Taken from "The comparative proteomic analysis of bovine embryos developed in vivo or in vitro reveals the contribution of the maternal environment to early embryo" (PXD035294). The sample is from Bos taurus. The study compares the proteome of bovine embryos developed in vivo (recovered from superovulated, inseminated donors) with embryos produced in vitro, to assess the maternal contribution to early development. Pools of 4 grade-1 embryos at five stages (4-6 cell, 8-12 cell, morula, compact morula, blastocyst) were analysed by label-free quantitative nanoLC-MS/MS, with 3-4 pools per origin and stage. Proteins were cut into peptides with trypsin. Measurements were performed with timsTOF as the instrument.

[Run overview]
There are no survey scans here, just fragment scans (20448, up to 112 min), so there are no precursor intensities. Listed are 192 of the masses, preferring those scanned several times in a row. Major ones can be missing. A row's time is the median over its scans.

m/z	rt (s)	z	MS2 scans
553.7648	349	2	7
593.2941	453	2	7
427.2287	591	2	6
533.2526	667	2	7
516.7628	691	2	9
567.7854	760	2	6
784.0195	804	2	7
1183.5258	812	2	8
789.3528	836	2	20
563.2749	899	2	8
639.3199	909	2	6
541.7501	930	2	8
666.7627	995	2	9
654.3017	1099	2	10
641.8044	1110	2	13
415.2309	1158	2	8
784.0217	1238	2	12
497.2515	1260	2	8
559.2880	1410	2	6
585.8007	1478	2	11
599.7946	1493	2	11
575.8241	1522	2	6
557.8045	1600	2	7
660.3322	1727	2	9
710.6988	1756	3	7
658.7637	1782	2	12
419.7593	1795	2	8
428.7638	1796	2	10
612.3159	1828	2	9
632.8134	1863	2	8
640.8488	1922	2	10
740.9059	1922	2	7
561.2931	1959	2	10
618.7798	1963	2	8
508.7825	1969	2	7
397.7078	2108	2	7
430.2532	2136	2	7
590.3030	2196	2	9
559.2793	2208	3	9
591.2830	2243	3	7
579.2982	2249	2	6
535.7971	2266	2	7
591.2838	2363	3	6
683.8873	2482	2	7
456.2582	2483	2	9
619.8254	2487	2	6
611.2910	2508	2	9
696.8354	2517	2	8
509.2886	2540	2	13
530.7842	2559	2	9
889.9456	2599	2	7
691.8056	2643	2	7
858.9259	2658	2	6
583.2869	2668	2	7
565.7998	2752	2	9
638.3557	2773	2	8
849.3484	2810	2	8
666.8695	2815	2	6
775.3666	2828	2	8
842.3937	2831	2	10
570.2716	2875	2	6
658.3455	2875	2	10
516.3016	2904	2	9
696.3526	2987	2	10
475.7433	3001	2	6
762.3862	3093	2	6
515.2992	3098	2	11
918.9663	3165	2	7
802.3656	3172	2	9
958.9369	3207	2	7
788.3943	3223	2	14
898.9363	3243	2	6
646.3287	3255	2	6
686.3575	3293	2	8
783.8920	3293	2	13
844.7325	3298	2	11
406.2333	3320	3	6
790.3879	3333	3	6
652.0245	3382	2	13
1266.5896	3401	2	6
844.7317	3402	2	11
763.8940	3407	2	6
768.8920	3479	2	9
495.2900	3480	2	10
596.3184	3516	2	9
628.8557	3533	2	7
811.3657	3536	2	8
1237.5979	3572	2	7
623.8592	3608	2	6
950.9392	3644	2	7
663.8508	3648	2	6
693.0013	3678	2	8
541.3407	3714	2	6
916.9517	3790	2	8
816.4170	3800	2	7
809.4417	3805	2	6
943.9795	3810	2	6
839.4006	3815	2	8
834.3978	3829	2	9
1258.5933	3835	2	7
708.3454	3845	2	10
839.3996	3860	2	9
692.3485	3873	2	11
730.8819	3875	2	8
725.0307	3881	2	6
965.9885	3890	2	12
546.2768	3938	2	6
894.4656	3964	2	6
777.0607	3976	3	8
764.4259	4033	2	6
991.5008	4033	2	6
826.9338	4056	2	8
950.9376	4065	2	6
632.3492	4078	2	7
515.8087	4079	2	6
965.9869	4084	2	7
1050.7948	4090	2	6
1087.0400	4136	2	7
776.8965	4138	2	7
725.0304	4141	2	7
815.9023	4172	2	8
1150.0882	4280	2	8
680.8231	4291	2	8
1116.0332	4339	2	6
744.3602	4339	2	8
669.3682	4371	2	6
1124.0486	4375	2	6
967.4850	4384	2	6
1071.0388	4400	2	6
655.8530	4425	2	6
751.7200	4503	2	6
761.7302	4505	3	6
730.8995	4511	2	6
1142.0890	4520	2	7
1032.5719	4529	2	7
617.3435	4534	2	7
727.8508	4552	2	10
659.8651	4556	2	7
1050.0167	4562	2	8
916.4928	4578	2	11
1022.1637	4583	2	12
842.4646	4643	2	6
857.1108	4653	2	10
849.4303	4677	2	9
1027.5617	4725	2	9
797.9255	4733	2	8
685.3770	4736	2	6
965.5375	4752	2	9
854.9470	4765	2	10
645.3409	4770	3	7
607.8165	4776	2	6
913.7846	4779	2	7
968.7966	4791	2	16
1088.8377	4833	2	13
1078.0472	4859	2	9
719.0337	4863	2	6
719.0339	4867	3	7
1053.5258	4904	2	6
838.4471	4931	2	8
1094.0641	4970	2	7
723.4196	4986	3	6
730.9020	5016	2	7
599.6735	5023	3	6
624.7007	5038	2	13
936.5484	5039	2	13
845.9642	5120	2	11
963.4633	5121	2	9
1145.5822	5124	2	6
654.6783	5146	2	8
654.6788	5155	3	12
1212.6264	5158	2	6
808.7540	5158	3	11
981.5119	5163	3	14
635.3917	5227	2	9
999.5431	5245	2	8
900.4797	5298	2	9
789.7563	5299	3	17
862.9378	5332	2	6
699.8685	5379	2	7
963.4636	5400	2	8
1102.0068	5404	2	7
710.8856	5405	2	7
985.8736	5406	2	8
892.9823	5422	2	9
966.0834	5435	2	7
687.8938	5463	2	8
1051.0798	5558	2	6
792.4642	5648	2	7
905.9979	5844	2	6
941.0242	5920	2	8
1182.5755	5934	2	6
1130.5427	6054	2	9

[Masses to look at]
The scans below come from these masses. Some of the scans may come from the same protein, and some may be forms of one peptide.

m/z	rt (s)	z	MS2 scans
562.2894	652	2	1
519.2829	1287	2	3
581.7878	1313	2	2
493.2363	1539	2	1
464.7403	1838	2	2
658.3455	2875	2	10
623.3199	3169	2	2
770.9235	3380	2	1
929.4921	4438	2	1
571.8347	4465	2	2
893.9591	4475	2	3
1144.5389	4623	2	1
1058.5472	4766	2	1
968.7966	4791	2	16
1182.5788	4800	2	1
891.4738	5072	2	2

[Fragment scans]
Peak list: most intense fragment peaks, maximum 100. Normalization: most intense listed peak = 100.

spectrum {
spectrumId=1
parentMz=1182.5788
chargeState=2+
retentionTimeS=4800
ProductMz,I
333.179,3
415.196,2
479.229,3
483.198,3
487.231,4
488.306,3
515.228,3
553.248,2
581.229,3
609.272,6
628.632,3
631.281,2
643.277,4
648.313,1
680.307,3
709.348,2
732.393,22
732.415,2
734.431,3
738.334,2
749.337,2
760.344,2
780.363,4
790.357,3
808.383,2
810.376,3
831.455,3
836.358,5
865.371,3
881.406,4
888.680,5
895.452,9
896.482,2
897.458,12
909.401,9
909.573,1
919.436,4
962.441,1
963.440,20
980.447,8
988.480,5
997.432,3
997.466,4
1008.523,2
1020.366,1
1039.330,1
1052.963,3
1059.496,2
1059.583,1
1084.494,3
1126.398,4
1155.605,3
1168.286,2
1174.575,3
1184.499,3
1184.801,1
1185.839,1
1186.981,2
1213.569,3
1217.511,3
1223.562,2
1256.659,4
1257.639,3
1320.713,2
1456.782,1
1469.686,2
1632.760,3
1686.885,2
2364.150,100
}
Best hit: FVSGSMAGATAQTFIYPM[Oxidation]EVLK, probability 0.90
Protein: Mitochondrial adenyl nucleotide antiporter SLC25A24 (SLC25A24, A5PJZ1)
Annotated peaks:
- y4, 488.31
- b6, 609.27
- b7, 680.31
- y6, 732.39
- b9-H2O, 790.36
- y7-CH4SO, 831.46
- y7, 895.45
- b10, 909.40
- b11-H2O, 962.44
- b11, 980.45
- y8, 1008.52
- y20++, 1059.50
- y9, 1155.61
- y10, 1256.66
- y11-CH4SO, 1320.71
- b15, 1469.69
- b16, 1632.76
- prec, 2364.15

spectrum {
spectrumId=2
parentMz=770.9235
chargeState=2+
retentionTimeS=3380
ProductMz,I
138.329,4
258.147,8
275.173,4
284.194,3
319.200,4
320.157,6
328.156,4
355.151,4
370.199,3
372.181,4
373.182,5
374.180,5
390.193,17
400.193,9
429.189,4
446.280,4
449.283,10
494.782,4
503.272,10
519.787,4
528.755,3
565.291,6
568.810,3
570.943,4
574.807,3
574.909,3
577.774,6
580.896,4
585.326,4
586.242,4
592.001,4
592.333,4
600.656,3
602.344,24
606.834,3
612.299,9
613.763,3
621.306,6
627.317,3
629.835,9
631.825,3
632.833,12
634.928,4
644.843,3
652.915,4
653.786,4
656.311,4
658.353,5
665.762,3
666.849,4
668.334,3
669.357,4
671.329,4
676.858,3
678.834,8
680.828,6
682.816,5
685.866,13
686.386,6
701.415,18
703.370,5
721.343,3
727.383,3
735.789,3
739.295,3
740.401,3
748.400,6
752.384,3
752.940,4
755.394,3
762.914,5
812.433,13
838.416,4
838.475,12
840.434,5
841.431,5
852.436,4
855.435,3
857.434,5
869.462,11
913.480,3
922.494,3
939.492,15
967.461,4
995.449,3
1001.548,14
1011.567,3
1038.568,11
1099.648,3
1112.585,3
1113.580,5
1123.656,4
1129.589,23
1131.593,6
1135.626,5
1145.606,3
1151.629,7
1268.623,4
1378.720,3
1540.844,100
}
Best hit: GLLQQYHVVLDQK, probability 0.99
Protein: Beta-glucuronidase (GUSB, A3KMY8)
Annotated peaks:
- y2-NH3, 258.15
- y2, 275.17
- b3, 284.19
- y3-H2O, 372.18
- y3, 390.19
- int. YHV, 400.19
- int. HVVL, 449.28
- y4, 503.27
- b9++, 519.79
- y9++, 565.29
- y5-NH3, 585.33
- y5, 602.34
- y11-H2O++, 676.86
- y11++, 685.87
- y6, 701.42
- b6, 703.37
- a7, 812.43
- y7, 838.48
- b7, 840.43
- b7 M+1, 841.43
- b8, 939.49
- y8, 1001.55
- b9, 1038.57
- y9-NH3, 1112.59
- a10, 1123.66
- y9, 1129.59
- b10, 1151.63
- prec, 1540.84

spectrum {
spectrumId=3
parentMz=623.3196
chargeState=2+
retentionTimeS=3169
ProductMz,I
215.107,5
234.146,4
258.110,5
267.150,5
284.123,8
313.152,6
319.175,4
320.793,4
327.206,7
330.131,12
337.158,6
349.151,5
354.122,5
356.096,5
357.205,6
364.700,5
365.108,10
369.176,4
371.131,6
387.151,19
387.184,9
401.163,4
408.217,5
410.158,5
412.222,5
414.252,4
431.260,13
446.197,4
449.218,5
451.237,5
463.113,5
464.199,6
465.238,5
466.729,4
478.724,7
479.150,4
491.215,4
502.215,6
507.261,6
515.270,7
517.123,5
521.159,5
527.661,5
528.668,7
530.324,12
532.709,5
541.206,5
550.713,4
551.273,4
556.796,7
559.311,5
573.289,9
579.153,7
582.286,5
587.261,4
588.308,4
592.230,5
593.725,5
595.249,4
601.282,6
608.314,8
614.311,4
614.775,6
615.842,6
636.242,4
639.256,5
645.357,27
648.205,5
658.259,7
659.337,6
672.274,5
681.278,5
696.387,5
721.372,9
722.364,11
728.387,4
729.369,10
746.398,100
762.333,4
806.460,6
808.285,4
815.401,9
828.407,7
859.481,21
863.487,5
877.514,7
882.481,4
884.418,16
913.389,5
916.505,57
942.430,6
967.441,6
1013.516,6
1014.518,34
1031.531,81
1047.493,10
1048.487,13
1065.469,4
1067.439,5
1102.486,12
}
Best hit: DVDGLTDVNLGK, probability 0.99
Protein: Monofunctional C1-tetrahydrofolate synthase, mitochondrial (MTHFD1L, Q0VCR7)
Annotated peaks:
- b3, 330.13
- y7-H2O++, 364.70
- b4, 387.15
- int. DGLT, 387.18
- y4, 431.26
- y10-H2O++, 507.26
- y5, 530.32
- y11-H2O++, 556.80
- a6, 573.29
- b6, 601.28
- prec-H2O++, 614.31
- y6, 645.36
- y7-H2O, 728.39
- y7-NH3, 729.37
- y7, 746.40
- y8, 859.48
- y9, 916.51
- y10-H2O, 1013.52
- y10-NH3, 1014.52
- y10, 1031.53

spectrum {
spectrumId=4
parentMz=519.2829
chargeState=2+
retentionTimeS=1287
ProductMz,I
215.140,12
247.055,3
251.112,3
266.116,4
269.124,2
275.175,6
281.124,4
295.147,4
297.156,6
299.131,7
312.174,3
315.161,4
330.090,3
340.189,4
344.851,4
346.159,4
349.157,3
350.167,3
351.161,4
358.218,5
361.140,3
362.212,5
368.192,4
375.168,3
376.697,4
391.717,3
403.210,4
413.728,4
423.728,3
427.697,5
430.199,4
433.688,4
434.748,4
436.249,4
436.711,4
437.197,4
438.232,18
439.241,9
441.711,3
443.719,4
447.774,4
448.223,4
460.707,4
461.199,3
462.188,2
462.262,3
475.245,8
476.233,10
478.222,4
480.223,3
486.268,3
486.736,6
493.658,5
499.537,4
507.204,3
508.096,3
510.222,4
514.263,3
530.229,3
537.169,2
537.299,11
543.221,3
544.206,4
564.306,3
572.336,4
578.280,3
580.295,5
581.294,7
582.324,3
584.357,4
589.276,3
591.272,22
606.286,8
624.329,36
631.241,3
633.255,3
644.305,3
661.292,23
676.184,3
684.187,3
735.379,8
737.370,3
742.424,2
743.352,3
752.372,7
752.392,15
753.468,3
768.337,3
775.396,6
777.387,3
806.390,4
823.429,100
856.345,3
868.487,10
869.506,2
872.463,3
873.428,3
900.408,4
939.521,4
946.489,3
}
Best hit: TIAQSVYGAK, probability 0.99
Protein: Monofunctional C1-tetrahydrofolate synthase, mitochondrial (MTHFD1L, Q0VCR7)
Annotated peaks:
- b2, 215.14
- y3, 275.18
- int. SVY, 350.17
- y7-NH3++, 368.19
- y7++, 376.70
- y8-H2O++, 403.21
- y4, 438.23
- y5, 537.30
- b6-H2O, 582.32
- y6, 624.33
- y7-NH3, 735.38
- y7, 752.39
- y8-NH3, 806.39
- y8, 823.43

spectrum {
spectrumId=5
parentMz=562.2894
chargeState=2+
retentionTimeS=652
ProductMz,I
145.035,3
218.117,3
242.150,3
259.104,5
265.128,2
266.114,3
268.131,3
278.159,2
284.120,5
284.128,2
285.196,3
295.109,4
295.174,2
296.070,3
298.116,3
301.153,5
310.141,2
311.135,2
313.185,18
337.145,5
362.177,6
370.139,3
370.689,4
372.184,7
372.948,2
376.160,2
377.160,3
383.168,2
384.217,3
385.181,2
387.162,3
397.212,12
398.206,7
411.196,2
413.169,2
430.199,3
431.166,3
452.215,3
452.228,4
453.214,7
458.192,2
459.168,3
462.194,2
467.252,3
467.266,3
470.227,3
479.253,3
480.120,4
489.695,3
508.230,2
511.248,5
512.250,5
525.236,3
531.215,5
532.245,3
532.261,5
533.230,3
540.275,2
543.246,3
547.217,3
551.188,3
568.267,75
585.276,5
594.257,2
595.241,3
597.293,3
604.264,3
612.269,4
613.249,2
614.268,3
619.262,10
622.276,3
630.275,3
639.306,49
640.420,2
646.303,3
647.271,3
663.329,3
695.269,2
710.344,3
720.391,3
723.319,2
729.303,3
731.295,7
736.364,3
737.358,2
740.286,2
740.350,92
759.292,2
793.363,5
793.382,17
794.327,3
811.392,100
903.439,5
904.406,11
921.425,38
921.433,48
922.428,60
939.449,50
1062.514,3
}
Best hit: ALQATAGNSYK, probability 0.99
Protein: Lysosome-associated membrane glycoprotein 1 (LAMP1, Q05204)
Annotated peaks:
- int. LQ, 242.15
- int. GNS, 259.10
- a3, 285.20
- b3-H2O, 295.17
- b3, 313.19
- int. QATA, 372.18
- b4, 384.22
- y3, 397.21
- b5-H2O, 467.27
- y9++, 470.23
- y4, 511.25
- y5, 568.27
- y6-NH3, 622.28
- y6, 639.31
- b8-NH3, 710.34
- y7-NH3, 723.32
- y7, 740.35
- y8-H2O, 793.38
- y8, 811.39
- y9-H2O, 921.43
- y9-NH3, 922.43
- y9, 939.45

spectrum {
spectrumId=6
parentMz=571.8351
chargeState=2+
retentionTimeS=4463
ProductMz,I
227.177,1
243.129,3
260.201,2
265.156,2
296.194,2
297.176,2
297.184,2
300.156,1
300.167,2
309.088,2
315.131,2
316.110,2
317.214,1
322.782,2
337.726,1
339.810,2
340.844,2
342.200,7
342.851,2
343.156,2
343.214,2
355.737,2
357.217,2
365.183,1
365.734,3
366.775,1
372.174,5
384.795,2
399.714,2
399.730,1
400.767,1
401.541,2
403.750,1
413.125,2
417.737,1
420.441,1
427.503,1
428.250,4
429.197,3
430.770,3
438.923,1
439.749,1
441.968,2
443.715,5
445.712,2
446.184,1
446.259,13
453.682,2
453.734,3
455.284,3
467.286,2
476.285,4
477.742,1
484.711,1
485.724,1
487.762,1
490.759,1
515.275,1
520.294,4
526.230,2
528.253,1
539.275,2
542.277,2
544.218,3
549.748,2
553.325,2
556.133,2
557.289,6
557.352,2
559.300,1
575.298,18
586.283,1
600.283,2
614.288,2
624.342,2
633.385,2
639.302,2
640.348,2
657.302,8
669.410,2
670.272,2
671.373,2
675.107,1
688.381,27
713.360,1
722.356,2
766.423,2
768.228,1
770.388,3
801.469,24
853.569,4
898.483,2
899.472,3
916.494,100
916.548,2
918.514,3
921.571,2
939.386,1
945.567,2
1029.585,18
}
Best hit: LIDLLEEGLK, probability 0.99
Protein: Arginine--tRNA ligase, cytoplasmic (RARS1, A7YW98)
Annotated peaks:
- b2, 227.18
- y2, 260.20
- int. EGL, 300.16
- int. EEG, 316.11
- y3, 317.21
- b3, 342.20
- int. LEE, 372.17
- y4-H2O, 428.25
- int. LEEG, 429.20
- y4, 446.26
- b4, 455.28
- y5-H2O, 557.29
- y5, 575.30
- y6-NH3, 671.37
- y6, 688.38
- y7, 801.47
- y8-H2O, 898.48
- y8-NH3, 899.47
- y8, 916.49
- y9, 1029.59

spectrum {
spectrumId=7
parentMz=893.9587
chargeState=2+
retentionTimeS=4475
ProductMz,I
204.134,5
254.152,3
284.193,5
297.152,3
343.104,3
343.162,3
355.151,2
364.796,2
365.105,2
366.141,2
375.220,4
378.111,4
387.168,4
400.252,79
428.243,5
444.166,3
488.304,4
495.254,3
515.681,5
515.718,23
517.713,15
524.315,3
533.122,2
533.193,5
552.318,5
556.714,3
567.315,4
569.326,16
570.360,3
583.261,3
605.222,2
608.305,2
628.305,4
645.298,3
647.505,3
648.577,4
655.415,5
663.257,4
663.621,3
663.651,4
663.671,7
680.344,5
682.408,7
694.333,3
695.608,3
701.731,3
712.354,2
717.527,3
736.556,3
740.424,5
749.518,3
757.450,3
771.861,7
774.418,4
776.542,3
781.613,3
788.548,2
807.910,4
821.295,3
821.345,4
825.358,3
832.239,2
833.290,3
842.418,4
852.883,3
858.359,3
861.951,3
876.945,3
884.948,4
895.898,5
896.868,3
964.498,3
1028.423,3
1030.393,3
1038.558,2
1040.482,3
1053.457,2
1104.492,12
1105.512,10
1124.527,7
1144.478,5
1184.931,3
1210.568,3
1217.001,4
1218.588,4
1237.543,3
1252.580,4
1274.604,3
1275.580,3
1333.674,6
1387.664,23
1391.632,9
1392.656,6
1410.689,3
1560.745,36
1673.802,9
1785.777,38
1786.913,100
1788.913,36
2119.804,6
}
Best hit: ILGLGDLGC[Carbamidomethyl]NGM[Oxidation]GIPVGK, probability 0.99
Protein: Malic enzyme (ME1, B8YB77)
Annotated peaks:
- y2, 204.13
- b3, 284.19
- int. GLGD, 343.16
- y4, 400.25
- b6, 569.33
- y6, 570.36
- b7, 682.41
- y16-H2O++, 771.86
- y8, 774.42
- prec-H2O++, 884.95
- y11, 1105.51
- y12, 1218.59
- b13, 1274.60
- b14, 1387.66
- y16, 1560.75
- y17, 1673.80
- prec, 1786.91

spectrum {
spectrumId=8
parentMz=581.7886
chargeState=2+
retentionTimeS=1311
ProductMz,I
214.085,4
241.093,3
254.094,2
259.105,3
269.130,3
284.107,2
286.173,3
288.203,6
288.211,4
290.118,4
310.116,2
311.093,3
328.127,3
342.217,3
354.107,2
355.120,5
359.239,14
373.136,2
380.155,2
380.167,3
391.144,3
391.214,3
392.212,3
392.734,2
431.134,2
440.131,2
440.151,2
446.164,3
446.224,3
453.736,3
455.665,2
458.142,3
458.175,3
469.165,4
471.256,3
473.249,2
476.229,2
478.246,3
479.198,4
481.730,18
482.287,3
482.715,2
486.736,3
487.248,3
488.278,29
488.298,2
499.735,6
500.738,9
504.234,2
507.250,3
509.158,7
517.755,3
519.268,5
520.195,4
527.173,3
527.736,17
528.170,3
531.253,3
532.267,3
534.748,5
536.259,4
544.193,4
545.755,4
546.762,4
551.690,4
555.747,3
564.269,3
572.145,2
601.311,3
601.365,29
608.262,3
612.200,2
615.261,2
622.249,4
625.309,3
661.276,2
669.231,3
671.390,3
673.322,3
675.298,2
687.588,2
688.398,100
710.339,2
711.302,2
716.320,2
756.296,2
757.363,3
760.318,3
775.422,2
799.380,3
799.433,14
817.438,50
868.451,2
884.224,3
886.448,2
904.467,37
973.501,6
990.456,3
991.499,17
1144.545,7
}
Best hit: GNSSESIEAIR, probability 0.99
Protein: Dynamin-like GTPase OPA1, mitochondrial (OPA1, A0A3Q1LJL3)
Annotated peaks:
- b3-H2O, 241.09
- b3, 259.11
- y2, 288.20
- b4-H2O, 328.13
- y3-NH3, 342.22
- y3, 359.24
- int. SSES, 391.14
- y4-NH3, 471.26
- y9-H2O++, 487.25
- y4, 488.28
- b6-H2O, 544.19
- y5, 601.37
- b7, 675.30
- y6, 688.40
- y7-H2O, 799.43
- y7, 817.44
- y8-H2O, 886.45
- y8, 904.47
- y9-H2O, 973.50
- y9, 991.50

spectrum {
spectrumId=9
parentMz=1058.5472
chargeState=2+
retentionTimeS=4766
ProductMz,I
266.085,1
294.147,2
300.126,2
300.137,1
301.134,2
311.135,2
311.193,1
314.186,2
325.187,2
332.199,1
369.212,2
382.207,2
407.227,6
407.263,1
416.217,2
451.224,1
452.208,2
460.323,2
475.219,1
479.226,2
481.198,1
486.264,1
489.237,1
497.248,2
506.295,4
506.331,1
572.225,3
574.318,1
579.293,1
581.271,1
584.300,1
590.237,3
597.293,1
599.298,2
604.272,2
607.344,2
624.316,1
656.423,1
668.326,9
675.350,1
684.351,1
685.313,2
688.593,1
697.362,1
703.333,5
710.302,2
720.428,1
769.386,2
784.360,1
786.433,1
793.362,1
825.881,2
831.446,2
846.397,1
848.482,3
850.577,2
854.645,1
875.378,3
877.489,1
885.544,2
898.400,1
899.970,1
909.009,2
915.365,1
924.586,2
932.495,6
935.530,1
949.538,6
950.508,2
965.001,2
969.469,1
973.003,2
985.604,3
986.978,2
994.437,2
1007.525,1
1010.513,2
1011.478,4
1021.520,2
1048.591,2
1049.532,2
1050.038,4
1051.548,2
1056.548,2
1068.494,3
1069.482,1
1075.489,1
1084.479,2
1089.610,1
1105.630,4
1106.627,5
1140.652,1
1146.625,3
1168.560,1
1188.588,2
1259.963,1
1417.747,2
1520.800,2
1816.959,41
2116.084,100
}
Best hit: NGQPVTADDLGVTGALTVLM[Oxidation]K, probability 0.99
Protein: Monofunctional C1-tetrahydrofolate synthase, mitochondrial (MTHFD1L, Q0VCR7)
Annotated peaks:
- y2, 294.15
- b3, 300.13
- int. QPV, 325.19
- int. PVTA, 369.21
- int. GQPV, 382.21
- y3, 407.23
- b5-NH3, 479.23
- y4, 506.30
- b6-H2O, 579.29
- b6, 597.29
- y5, 607.34
- b7, 668.33
- y6, 720.43
- y8-NH3, 831.45
- y8, 848.48
- b9, 898.40
- y18-H2O++, 899.97
- y9-NH3, 932.50
- y9, 949.54
- y19++, 973.00
- b10-NH3, 994.44
- b10, 1011.48
- y10, 1048.59
- prec-H2O++, 1049.53
- prec-NH3++, 1050.04
- b11, 1068.49
- y11, 1105.63
- y11 M+1, 1106.63
- y18, 1816.96
- prec, 2116.08

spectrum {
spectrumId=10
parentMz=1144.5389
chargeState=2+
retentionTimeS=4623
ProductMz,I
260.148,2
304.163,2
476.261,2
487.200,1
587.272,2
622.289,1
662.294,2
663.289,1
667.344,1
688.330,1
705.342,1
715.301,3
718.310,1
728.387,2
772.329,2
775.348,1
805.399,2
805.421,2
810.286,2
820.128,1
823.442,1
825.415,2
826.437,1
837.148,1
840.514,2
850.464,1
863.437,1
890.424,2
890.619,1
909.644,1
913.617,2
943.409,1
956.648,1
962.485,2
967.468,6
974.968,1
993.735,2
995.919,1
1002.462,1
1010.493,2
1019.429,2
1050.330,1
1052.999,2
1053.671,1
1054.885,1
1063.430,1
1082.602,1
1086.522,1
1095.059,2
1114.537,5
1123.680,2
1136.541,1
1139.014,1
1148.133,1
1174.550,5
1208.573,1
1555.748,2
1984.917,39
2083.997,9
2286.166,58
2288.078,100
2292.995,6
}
Best hit: GFVPNM[Oxidation]QVEGVFYVNDSLEK, probability 0.90
Protein: RNA-splicing ligase RtcB homolog (RTCB, Q5E9T9)
Annotated peaks:
- b3, 304.16
- b6, 662.29
- y6, 705.34
- int. PNM[Oxidation]QVE, 715.30
- y8, 967.47
- y9, 1114.54
- b11, 1174.55
- y17, 1984.92
- y18, 2084.00
- prec, 2288.08

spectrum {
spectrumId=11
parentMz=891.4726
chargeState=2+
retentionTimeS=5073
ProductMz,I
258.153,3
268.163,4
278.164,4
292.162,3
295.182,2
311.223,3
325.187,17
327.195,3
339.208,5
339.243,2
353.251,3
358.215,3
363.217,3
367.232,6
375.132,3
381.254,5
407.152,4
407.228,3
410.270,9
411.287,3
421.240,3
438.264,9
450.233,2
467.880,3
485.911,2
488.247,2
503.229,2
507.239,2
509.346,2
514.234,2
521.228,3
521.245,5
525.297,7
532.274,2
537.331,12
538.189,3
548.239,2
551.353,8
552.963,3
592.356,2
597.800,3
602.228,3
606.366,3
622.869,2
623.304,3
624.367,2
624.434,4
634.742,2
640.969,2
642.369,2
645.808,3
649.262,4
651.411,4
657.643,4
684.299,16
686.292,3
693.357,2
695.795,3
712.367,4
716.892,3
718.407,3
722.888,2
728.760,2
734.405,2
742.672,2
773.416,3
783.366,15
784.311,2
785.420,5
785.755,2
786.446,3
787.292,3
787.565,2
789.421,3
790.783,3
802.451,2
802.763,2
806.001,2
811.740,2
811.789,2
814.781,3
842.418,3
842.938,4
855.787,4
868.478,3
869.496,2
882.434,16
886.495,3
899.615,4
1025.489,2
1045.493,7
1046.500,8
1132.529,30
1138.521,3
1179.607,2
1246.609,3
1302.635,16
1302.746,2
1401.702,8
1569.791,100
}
Best hit: VLPAVGISYVVYENMK, probability 0.99
Protein: Mitochondrial adenyl nucleotide antiporter SLC25A24 (SLC25A24, A5PJZ1)
Annotated peaks:
- int. PAV, 268.16
- int. PAVG, 325.19
- int. ENM, 375.13
- int. YEN, 407.15
- y4-H2O, 503.23
- a6, 509.35
- int. PAVGIS, 525.30
- b6, 537.33
- y10++, 623.30
- y5, 684.30
- y6, 783.37
- y7, 882.43
- y8, 1045.49
- y8 M+1, 1046.50
- y9, 1132.53
- y11, 1302.64
- y12, 1401.70
- y14, 1569.79

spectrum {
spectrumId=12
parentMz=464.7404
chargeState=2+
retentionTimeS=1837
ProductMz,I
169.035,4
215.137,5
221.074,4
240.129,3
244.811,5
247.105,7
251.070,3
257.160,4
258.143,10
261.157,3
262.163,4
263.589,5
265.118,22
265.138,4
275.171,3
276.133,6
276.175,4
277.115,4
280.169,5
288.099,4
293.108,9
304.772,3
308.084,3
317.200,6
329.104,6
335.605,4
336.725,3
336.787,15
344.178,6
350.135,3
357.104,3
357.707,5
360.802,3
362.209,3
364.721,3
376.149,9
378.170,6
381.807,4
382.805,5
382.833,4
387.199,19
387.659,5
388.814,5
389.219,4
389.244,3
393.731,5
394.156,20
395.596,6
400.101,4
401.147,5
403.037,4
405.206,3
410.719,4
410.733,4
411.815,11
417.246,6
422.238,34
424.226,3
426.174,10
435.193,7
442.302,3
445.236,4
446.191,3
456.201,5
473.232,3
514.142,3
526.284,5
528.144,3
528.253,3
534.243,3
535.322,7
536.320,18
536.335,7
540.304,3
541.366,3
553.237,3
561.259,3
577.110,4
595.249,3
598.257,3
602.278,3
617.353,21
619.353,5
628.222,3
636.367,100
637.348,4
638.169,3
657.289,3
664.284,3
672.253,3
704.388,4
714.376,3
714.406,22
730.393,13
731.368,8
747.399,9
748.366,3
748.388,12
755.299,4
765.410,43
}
Best hit: YETLFQK, probability 0.99
Protein: Mitochondrial adenyl nucleotide antiporter SLC25A24 (SLC25A24, A5PJZ1)
Annotated peaks:
- y2-H2O, 257.16
- y2-NH3, 258.14
- a2, 265.12
- y2, 275.17
- b2, 293.11
- int. ETL, 344.18
- b3-H2O, 376.15
- int. LFQ, 389.22
- b3, 394.16
- y3-NH3, 405.21
- y3, 422.24
- y4, 535.32
- y5, 636.37
- y6-H2O, 747.40
- y6-NH3, 748.39
- y6, 765.41

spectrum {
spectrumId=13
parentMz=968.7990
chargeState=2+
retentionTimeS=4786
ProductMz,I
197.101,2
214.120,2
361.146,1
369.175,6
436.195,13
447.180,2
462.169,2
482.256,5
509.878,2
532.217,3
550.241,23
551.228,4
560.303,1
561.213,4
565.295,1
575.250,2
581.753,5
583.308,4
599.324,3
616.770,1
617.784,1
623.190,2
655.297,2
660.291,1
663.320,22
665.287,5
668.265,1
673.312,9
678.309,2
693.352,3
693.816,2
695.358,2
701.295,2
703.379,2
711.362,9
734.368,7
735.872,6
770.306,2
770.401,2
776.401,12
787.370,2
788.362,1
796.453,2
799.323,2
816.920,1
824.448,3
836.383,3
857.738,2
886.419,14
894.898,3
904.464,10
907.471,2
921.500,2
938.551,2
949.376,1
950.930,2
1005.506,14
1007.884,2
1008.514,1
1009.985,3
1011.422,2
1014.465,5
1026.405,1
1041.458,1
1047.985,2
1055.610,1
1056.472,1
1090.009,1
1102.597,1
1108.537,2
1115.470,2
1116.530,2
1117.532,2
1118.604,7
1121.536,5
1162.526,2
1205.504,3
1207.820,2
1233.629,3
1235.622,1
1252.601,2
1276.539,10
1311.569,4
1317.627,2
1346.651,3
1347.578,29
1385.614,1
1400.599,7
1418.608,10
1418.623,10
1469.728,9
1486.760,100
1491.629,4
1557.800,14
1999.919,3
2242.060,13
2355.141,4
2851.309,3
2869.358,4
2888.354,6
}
Best hit: no peptide assigned

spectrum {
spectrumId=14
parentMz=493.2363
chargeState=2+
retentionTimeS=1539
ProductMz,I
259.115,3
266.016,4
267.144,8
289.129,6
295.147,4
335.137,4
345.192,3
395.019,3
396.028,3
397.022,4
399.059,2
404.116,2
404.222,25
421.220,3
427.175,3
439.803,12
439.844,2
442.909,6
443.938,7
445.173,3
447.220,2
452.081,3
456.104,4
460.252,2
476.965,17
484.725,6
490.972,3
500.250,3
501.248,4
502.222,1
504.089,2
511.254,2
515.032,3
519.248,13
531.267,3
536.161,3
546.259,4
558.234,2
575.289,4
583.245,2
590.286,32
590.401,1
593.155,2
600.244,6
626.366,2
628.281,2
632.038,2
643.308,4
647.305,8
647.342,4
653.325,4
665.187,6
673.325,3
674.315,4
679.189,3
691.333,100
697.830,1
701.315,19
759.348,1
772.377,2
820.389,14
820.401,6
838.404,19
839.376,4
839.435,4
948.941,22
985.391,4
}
Best hit: FFTADTGAR, probability 0.99
Protein: Cochlin (COCH, Q5EA64)
Annotated peaks:
- a2, 267.14
- b2, 295.15
- y4, 404.22
- prec-NH3++, 484.73
- y5-NH3, 502.22
- y5, 519.25
- y6, 590.29
- y7-H2O, 673.33
- y7-NH3, 674.32
- y7, 691.33
- y8-H2O, 820.40
- y8, 838.40

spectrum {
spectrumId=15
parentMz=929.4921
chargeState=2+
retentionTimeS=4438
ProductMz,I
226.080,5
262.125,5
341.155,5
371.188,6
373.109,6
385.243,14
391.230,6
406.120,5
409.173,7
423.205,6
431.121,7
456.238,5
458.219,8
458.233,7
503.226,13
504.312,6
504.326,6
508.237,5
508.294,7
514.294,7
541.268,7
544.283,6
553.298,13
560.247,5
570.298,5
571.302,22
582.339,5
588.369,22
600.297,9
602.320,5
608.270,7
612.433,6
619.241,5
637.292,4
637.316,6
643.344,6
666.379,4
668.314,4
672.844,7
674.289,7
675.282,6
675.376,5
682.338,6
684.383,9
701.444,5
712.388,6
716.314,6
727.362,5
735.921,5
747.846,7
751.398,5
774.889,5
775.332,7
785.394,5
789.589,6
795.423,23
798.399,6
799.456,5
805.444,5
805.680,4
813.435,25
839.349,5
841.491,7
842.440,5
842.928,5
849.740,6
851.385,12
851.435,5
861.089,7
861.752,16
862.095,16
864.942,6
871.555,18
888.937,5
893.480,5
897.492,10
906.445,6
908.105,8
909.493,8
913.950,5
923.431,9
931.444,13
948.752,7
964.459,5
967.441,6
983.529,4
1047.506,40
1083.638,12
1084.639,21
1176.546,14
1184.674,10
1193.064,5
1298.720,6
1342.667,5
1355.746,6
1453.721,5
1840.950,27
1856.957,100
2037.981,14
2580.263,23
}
Best hit: NM[Oxidation]QLGNTPDLGISLLQK, probability 0.90
Protein: Intersectin 2 (ITSN2, A0A3Q1M100)
Annotated peaks:
- b4, 503.23
- b5, 560.25
- y5, 588.37
- b6, 674.29
- y6, 701.44
- b7, 775.33
- y8, 871.56
- prec-CH4SO++, 897.49
- y10, 1083.64
- y11, 1184.67
- y12, 1298.72
- y13, 1355.75

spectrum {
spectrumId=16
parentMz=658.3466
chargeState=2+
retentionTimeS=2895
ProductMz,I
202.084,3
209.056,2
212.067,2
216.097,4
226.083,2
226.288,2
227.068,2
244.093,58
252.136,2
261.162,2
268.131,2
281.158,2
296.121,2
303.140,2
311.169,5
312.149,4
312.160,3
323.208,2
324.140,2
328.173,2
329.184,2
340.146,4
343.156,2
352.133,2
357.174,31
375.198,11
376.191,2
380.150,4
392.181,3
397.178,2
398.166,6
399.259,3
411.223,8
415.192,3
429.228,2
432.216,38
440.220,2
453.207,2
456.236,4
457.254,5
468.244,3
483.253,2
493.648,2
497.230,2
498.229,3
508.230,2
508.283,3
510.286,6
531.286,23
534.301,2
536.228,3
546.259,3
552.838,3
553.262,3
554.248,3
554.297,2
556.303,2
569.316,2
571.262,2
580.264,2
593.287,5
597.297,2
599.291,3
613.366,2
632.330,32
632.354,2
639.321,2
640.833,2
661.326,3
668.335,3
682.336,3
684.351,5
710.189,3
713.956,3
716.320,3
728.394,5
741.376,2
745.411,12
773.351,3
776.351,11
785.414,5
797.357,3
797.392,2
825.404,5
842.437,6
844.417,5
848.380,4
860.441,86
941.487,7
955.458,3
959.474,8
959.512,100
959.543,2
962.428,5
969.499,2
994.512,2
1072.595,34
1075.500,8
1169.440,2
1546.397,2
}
Best hit: DQIVDLTVGNNK, probability 0.99
Protein: Keratin, type I cytoskeletal 9 (KRT9, P35527, Homo sapiens) (or a close relative), a common contaminant
Annotated peaks:
- a2, 216.10
- b2-H2O, 226.08
- b2-NH3, 227.07
- b2, 244.09
- a3, 329.18
- b3-NH3, 340.15
- b3, 357.17
- y3, 375.20
- y4-NH3, 415.19
- int. VDLT, 429.23
- y4, 432.22
- b4, 456.24
- y5, 531.29
- b5-H2O, 553.26
- b5-NH3, 554.25
- b5, 571.26
- y6, 632.33
- b6, 684.35
- y7-NH3, 728.39
- y7, 745.41
- y8-H2O, 842.44
- y8, 860.44
- b9, 941.49
- y9, 959.51
- y10, 1072.60

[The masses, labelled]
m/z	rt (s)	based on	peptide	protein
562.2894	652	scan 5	ALQATAGNSYK	LAMP1
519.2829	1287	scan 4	TIAQSVYGAK	MTHFD1L
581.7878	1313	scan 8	GNSSESIEAIR	OPA1
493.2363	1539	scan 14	FFTADTGAR	COCH
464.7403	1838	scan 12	YETLFQK	SLC25A24
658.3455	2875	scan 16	DQIVDLTVGNNK	KRT9 of Homo sapiens (or a close relative), a contaminant
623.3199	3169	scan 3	DVDGLTDVNLGK	MTHFD1L
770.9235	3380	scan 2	GLLQQYHVVLDQK	GUSB
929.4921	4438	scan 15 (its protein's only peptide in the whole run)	NM[Oxidation]QLGNTPDLGISLLQK	ITSN2 (rests on one peptide)
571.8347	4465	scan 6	LIDLLEEGLK	RARS1
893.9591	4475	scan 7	ILGLGDLGC[Carbamidomethyl]NGM[Oxidation]GIPVGK	ME1
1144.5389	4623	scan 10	GFVPNM[Oxidation]QVEGVFYVNDSLEK	RTCB
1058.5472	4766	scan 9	NGQPVTADDLGVTGALTVLM[Oxidation]K	MTHFD1L
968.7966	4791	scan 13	not assigned	-
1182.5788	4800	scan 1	FVSGSMAGATAQTFIYPM[Oxidation]EVLK	SLC25A24
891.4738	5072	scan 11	VLPAVGISYVVYENMK	SLC25A24

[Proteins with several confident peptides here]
- Scans 1, 11 and 12: 3 peptides of Mitochondrial adenyl nucleotide antiporter SLC25A24 (SLC25A24, A5PJZ1). These scans cover residues 24-30, 292-313 and 454-469 of its 477 residues.
- Scans 3, 4 and 9: 3 peptides of Monofunctional C1-tetrahydrofolate synthase, mitochondrial (MTHFD1L, Q0VCR7). These scans cover residues 176-187, 636-656 and 868-877 of its 975 residues.